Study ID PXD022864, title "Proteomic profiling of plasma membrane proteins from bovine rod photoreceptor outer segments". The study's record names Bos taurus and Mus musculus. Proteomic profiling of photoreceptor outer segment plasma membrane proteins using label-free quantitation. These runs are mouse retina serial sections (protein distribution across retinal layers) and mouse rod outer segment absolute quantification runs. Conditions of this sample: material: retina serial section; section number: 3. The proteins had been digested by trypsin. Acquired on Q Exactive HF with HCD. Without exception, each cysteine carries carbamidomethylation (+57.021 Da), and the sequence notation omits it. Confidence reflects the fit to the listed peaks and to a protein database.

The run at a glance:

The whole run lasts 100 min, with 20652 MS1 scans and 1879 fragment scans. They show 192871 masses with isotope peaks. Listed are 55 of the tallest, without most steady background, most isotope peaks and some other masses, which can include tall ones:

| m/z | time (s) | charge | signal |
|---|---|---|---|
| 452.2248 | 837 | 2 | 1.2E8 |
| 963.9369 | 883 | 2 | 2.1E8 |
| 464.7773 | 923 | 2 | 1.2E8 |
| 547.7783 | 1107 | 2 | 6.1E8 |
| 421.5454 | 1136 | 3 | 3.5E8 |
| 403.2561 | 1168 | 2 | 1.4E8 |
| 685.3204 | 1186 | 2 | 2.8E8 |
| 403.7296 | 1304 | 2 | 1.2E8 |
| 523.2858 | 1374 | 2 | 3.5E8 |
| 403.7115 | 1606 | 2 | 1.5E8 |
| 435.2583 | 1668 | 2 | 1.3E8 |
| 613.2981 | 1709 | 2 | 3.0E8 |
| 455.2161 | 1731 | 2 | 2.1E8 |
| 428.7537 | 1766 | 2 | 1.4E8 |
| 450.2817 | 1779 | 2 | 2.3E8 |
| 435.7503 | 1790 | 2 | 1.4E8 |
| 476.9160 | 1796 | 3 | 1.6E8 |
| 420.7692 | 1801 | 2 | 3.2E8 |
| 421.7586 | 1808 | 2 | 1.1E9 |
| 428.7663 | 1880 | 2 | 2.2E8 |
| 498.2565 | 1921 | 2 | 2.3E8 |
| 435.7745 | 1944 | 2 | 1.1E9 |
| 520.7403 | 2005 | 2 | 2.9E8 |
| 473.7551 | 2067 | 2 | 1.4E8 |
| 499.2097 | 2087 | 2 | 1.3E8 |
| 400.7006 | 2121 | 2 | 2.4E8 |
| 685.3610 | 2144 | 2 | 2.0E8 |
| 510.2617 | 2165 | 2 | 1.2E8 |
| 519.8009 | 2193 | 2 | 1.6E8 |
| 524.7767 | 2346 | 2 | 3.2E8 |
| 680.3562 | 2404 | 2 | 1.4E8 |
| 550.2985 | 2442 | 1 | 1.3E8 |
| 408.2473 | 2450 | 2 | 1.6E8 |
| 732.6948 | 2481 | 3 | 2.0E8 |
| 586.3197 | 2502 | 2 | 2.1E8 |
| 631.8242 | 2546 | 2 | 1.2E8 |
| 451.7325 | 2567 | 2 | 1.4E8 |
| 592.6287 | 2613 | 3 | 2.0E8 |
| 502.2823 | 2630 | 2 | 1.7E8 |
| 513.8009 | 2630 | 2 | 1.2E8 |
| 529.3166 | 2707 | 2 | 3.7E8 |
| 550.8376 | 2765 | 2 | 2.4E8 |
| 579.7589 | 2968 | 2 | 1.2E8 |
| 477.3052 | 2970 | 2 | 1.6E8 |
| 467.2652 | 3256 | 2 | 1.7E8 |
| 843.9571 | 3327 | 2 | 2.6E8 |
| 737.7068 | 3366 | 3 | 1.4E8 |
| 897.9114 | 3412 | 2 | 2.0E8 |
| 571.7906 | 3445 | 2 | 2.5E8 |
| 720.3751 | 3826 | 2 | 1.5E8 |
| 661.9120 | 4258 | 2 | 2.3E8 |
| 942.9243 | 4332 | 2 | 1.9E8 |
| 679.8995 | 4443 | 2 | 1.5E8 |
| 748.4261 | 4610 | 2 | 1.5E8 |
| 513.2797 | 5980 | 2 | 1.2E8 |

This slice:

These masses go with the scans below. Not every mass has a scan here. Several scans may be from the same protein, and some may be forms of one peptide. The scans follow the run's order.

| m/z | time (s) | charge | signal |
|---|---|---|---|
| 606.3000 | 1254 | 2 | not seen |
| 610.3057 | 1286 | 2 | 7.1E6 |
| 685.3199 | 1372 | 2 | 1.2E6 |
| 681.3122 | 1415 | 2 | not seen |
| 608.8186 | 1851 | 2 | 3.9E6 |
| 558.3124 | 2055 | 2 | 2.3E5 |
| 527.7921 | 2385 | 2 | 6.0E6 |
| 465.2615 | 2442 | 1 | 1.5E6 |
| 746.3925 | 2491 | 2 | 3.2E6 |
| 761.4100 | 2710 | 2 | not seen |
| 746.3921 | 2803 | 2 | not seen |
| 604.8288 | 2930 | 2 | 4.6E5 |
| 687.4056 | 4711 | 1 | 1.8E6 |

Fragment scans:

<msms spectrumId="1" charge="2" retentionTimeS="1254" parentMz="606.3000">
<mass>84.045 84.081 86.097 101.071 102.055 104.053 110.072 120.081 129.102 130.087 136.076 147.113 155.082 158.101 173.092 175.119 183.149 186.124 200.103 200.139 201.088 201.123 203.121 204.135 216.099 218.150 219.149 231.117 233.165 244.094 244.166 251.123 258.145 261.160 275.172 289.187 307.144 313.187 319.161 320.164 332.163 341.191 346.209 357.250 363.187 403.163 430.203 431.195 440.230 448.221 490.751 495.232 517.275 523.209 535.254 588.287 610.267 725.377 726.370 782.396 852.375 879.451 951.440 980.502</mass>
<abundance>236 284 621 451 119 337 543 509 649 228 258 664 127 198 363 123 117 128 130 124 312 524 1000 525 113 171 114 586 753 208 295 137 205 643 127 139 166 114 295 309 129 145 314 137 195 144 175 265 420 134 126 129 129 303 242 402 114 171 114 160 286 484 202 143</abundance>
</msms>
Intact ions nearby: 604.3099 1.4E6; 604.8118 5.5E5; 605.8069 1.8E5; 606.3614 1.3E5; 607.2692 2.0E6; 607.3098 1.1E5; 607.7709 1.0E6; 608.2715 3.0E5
Identified fragments:
147.113: y1 +K
610.267: y6
852.375: y8 +NQ
951.440: y9 +V
261.160: b2 +LF
129.102: y1-H2O
130.087: y1-NH3
233.165: a2
84.045: imm(Q-NH3)
84.081: imm(K-NH3)
86.097: imm(L/I)
101.071: imm(Q)
120.081: imm(F)
Assignment: LFVNQDSSSSK, 99%

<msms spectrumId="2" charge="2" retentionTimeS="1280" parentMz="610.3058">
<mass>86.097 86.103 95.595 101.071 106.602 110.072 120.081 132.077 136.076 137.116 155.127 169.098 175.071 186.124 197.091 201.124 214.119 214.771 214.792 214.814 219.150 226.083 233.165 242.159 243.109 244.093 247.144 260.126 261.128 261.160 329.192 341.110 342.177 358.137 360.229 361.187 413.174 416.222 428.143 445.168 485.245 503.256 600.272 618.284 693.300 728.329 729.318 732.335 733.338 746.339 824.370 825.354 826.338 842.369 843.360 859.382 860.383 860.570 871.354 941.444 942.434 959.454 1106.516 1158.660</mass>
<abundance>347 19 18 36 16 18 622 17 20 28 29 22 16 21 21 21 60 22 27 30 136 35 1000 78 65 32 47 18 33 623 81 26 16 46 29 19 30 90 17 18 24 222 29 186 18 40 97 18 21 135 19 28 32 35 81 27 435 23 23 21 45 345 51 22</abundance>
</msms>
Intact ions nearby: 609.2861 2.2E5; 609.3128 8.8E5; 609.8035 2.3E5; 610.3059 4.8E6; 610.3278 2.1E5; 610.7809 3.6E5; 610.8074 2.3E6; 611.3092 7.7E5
Compared with scan 1, this peptide measures about 8.01 Da heavier. Shared peaks include scan 1's b2. Moved by the same mass: that scan's y1 to 155.127, y6 to 618.284, y8 to 860.383, y9 to 959.454.
Identified fragments:
155.127: y1 +K[Label:13C(6)15N(2)]
242.159: y2 +S
329.192: y3 +S
416.222: y4 +S
503.256: y5 +S
618.284: y6 +D
746.339: y7 +Q
860.383: y8 +N
959.454: y9 +V
1106.516: y10 +F
261.160: b2 +LF
360.229: b3 +V
137.116: y1-H2O
485.245: y5-H2O
600.272: y6-H2O
728.329: y7-H2O
729.318: y7-NH3
842.369: y8-H2O
843.360: y8-NH3
941.444: y9-H2O
942.434: y9-NH3
233.165: a2
175.071: int SS
186.124: int VN-CO
214.119: int VN
219.150: int FV-CO
243.109: int NQ
244.093: int QD
247.144: int FV
342.177: int VNQ
358.137: int NQD
361.187: int FVN
445.168: int NQDS
86.097: imm(L/I)
101.071: imm(Q)
120.081: imm(F)
Assignment: LFVNQDSSSSK[Label:13C(6)15N(2)], 99%

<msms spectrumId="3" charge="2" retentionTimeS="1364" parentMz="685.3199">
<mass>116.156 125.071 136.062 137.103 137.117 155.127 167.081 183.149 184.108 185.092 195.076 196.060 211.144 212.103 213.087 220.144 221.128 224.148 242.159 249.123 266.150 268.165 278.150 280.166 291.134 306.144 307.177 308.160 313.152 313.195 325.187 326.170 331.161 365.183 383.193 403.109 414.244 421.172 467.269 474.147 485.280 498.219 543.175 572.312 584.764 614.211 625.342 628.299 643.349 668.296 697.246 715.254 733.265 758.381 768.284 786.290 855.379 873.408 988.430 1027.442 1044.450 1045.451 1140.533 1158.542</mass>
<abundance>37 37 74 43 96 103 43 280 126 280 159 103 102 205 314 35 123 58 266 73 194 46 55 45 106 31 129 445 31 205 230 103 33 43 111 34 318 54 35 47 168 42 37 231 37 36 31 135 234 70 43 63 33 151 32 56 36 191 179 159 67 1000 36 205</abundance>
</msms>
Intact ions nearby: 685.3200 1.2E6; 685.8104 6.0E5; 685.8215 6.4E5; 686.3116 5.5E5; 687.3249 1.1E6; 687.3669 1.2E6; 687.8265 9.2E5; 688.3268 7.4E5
Identified fragments:
155.127: y1 +K[Label:13C(6)15N(2)]
242.159: y2 +S
313.195: y3 +A
414.244: y4 +T
485.280: y5 +A
572.312: y6 +S
643.349: y7 +A
758.381: y8 +D
873.408: y9 +D
988.430: y10 +D
1045.451: y11 +G
1158.542: y12 +L
628.299: y13^2+ +P
212.103: b2 +NP
325.187: b3 +L
137.117: y1-H2O
224.148: y2-H2O
467.269: y5-H2O
625.342: y7-H2O
1027.442: y11-H2O
1140.533: y12-H2O
195.076: b2-NH3
307.177: b3-H2O
308.160: b3-NH3
365.183: b4-NH3
184.108: a2
183.149: int PL-CO
211.144: int PL
268.165: int PLG
331.161: int ASAT
383.193: int PLGD
403.109: int GDDD
498.219: int PLGDD
Assignment: NPLGDDDASATASK[Label:13C(6)15N(2)], 99%

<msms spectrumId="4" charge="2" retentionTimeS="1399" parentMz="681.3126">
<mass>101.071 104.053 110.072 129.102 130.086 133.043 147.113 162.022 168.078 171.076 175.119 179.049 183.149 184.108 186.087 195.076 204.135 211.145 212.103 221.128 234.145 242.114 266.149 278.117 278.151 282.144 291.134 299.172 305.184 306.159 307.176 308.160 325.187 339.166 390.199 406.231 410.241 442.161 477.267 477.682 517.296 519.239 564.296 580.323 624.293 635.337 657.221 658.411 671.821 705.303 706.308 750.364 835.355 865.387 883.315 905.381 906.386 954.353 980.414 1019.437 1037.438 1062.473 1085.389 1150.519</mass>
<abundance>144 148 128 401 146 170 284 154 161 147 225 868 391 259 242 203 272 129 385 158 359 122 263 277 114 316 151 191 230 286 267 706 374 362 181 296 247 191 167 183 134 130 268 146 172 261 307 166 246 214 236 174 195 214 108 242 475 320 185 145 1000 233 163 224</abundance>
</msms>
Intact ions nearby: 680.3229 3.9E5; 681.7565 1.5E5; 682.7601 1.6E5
Compared with scan 3, this peptide measures about 8.01 Da lighter. Recurring here: that scan's b2 and b3. Moved by the same mass: scan 3's y1 to 147.113, y2 to 234.145, y3 to 305.184, y4 to 406.231, y5 to 477.267.
Identified fragments:
147.113: y1 +K
234.145: y2 +S
305.184: y3 +A
406.231: y4 +T
477.267: y5 +A
564.296: y6 +S
635.337: y7 +A
750.364: y8 +D
865.387: y9 +D
980.414: y10 +D
1037.438: y11 +G
1150.519: y12 +L
624.293: y13^2+ +P
212.103: b2 +NP
325.187: b3 +L
129.102: y1-H2O
130.086: y1-NH3
1019.437: y11-H2O
195.076: b2-NH3
307.176: b3-H2O
308.160: b3-NH3
184.108: a2
Assignment: NPLGDDDASATASK, 99%

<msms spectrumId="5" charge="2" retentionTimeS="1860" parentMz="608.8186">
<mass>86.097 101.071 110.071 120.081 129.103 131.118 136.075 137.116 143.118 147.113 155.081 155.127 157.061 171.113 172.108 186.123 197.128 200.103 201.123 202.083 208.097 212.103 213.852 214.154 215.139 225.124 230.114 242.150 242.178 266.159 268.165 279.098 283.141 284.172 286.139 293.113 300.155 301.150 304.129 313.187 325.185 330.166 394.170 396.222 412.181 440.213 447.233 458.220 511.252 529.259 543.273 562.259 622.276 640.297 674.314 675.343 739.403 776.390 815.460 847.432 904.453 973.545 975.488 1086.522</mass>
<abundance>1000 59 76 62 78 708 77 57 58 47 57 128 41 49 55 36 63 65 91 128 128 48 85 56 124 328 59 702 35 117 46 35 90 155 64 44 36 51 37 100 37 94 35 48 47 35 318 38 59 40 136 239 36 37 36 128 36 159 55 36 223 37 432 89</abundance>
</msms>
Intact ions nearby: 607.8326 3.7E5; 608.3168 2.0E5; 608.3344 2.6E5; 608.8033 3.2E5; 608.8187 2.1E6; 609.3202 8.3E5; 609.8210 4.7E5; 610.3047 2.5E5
Identified fragments:
155.127: y1 +K[Label:13C(6)15N(2)]
284.172: y2 +E
447.233: y3 +Y
562.259: y4 +D
675.343: y5 +L
776.390: y6 +T
847.432: y7 +A
904.453: y8 +G
975.488: y9 +A
242.150: b2 +LQ
313.187: b3 +A
137.116: y1-H2O
266.159: y2-H2O
1086.522: y10-NH3
543.273: y10-H2O^2+
225.124: b2-NH3
214.154: a2
172.108: int QA-CO
197.128: int TL-H2O
200.103: int QA
212.103: int GAT-H2O
215.139: int TL
230.114: int GAT
279.098: int DY
293.113: int YE
301.150: int AGAT
330.166: int TLD
86.097: imm(L/I)
101.071: imm(Q)
136.075: imm(Y)
Assignment: LQAGATLDYEK[Label:13C(6)15N(2)], 99%

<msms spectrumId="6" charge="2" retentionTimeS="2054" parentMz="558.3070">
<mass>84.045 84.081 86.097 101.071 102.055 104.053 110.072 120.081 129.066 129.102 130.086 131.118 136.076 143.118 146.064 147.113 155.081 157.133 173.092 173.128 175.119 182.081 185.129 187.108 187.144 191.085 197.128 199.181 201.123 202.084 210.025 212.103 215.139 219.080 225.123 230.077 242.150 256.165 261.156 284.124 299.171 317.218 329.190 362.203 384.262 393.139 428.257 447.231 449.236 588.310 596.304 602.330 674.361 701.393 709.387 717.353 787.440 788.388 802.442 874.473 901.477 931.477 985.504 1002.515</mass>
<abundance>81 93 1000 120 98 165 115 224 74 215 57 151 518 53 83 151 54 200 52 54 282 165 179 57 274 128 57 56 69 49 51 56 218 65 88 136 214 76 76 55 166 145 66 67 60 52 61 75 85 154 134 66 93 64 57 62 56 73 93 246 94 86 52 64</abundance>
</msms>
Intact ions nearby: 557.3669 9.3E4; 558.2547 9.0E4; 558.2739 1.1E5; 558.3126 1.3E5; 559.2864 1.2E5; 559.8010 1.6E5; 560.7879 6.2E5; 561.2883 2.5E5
Identified fragments:
175.119: y1 +R
602.330: y5
717.353: y6 +D
788.388: y7 +A
901.477: y8 +L
215.139: b2 +TL
197.128: b2-H2O
187.144: a2
84.045: imm(E-H2O)
86.097: imm(L/I)
101.071: imm(Q)
102.055: imm(E)
Assignment: TLLADQGEIR, 80%

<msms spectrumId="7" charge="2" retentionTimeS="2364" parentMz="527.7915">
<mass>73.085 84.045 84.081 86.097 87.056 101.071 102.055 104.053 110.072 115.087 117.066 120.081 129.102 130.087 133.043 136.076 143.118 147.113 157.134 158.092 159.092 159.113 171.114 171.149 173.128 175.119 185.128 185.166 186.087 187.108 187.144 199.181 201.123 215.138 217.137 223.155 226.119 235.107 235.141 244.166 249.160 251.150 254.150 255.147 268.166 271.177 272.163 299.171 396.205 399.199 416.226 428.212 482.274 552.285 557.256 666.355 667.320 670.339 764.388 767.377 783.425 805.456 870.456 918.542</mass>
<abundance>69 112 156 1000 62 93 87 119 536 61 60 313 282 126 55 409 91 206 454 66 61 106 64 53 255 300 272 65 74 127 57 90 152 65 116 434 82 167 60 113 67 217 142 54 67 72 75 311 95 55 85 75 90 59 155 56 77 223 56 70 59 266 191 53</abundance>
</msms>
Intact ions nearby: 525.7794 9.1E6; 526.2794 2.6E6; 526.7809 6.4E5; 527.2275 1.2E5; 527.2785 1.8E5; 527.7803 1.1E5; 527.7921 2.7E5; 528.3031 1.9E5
Identified fragments:
299.171: y2 +NR[Label:13C(6)15N(4)]
428.212: y3 +E
557.256: y4 +E
670.339: y5 +L
783.425: y6 +L
185.128: b2 +AL
272.163: b3 +S
870.456: b8
254.150: b3-H2O
157.134: a2
244.166: a3
84.045: imm(E-H2O)
86.097: imm(L/I)
87.056: imm(N)
102.055: imm(E)
Assignment: ALSLLEENR[Label:13C(6)15N(4)], 99%

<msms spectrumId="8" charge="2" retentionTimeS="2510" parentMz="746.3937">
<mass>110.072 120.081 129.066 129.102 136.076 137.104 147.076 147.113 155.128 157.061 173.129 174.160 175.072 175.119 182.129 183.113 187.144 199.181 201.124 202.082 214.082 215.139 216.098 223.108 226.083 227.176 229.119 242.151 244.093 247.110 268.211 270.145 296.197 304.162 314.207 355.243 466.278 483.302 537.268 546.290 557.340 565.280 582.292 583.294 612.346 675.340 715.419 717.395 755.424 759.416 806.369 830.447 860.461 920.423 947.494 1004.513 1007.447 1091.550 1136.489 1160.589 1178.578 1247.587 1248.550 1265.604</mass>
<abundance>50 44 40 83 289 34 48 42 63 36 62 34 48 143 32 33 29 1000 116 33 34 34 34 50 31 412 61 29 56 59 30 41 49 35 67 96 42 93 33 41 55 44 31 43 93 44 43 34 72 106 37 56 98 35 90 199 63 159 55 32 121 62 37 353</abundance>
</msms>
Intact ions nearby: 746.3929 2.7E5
Identified fragments:
155.128: y1 +K[Label:13C(6)15N(2)]
268.211: y2 +I
355.243: y3 +S
483.302: y4 +Q
612.346: y5 +E
759.416: y6 +F
860.461: y7 +T
947.494: y8 +S
1004.513: y9 +G
1091.550: y10 +S
1178.578: y11 +S
1265.604: y12 +S
227.176: b2 +LL
314.207: b3 +S
466.278: y4-NH3
537.268: y10-H2O^2+
296.197: b3-H2O
199.181: a2
147.076: int SS-CO
157.061: int SS-H2O
173.129: int LS-CO
175.072: int SS
183.113: int LS-H2O
201.124: int LS
216.098: int QS
120.081: imm(F)
Assignment: LLSSSGSTFEQSIK[Label:13C(6)15N(2)], 99%

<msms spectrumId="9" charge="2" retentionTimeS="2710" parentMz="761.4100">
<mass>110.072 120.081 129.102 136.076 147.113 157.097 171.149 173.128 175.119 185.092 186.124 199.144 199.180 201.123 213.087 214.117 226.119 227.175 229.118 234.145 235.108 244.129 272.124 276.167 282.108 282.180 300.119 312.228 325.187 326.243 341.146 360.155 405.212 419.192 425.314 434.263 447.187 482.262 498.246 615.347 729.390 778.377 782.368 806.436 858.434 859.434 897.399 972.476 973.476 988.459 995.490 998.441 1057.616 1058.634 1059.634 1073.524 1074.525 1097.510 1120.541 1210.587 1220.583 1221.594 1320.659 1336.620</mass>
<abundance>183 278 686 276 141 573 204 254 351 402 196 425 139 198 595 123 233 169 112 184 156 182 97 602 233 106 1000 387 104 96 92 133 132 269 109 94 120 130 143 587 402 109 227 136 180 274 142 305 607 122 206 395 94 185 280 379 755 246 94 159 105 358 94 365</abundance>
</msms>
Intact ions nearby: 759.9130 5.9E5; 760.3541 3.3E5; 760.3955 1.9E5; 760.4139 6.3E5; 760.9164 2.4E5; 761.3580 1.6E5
Identified fragments:
282.180: y2 +PR[Label:13C(6)15N(4)]
482.262: y4 +EA
782.368: y7 +AND
897.399: y8 +D
998.441: y9 +T
1097.510: y10 +V
1210.587: y11 +L
199.144: b2 +VV
312.228: b3 +I
425.314: b4 +L
1320.659: b13-NH3
171.149: a2
Assignment: VVILVTDANDEAPR[Label:13C(6)15N(4)], 99%

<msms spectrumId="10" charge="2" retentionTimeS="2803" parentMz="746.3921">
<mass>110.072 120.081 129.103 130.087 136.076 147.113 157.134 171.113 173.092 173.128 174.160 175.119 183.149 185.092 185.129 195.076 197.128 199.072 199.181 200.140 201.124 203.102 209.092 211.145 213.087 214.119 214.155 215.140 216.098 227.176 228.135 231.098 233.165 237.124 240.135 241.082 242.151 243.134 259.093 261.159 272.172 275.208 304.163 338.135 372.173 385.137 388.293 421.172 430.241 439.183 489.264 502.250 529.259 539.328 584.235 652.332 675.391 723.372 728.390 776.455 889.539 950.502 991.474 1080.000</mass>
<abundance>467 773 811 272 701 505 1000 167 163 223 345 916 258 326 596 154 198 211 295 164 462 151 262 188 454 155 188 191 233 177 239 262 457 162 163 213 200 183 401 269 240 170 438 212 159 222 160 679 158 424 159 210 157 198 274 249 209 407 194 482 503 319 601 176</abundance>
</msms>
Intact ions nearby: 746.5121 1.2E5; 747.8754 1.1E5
Identified fragments:
147.113: y1 +K
489.264: y4 +ENV
652.332: y5 +Y
723.372: y6 +A
950.502: y8 +NL
185.129: b2 +AI
129.103: y1-H2O
130.087: y1-NH3
157.134: a2
136.076: imm(Y)
Assignment: AIEEVNLAYENVK, 90%

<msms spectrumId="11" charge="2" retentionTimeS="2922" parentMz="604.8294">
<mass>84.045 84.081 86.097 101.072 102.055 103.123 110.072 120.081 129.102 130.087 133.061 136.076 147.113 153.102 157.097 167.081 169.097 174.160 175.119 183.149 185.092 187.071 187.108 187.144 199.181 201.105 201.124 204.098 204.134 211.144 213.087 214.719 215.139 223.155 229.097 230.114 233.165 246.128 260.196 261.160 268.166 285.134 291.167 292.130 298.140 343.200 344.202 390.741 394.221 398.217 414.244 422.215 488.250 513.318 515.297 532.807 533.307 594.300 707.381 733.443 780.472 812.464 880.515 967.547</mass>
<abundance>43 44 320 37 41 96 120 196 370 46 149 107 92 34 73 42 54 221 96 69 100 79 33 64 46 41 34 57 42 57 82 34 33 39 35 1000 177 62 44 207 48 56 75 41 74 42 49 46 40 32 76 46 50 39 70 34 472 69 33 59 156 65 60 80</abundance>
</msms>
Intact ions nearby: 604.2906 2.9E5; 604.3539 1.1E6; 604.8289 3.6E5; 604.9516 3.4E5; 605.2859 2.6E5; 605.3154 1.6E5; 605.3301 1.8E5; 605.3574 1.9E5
Identified fragments:
147.113: y1 +K
260.196: y2 +L
733.443: y7
880.515: y8 +F
967.547: y9 +S
532.807: y10^2+ +P
129.102: y1-H2O
130.087: y1-NH3
84.081: imm(K-NH3)
86.097: imm(L/I)
120.081: imm(F)
Assignment: GSPSFSTTALLK, 90%

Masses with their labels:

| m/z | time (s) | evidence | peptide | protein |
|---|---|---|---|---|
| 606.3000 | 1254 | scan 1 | LFVNQDSSSSK | Tmem67 |
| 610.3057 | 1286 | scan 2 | LFVNQDSSSSK[Label:13C(6)15N(2)] | Tmem67 |
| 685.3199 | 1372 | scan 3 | NPLGDDDASATASK[Label:13C(6)15N(2)] | Rho |
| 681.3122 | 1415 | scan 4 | NPLGDDDASATASK | Rho |
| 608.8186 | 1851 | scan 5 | LQAGATLDYEK[Label:13C(6)15N(2)] | Cdhr1 |
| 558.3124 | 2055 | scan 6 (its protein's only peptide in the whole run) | TLLADQGEIR (uncertain) | Mta2, if the peptide is right (rests on one peptide) |
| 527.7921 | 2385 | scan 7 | ALSLLEENR[Label:13C(6)15N(4)] | Abca4 |
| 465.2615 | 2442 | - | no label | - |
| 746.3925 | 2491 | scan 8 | LLSSSGSTFEQSIK[Label:13C(6)15N(2)] | Tmem67 |
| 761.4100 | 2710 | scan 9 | VVILVTDANDEAPR[Label:13C(6)15N(4)] | Cdhr1 |
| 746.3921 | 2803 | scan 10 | AIEEVNLAYENVK | Dync1h1 |
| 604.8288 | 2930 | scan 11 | GSPSFSTTALLK | Cdhr1 |
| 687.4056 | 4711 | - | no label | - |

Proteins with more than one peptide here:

- Scans 1, 2 and 8: 2 peptides of Meckelin (Tmem67, Q8BR76). These scans cover residues 422-432 and 856-869 of its 992 residues.
- Scans 5, 9 and 11: 3 peptides of Cadherin-related family member 1 (Cdhr1, Q8VHP6). These scans cover residues 121-134, 193-203 and 663-674 of its 859 residues.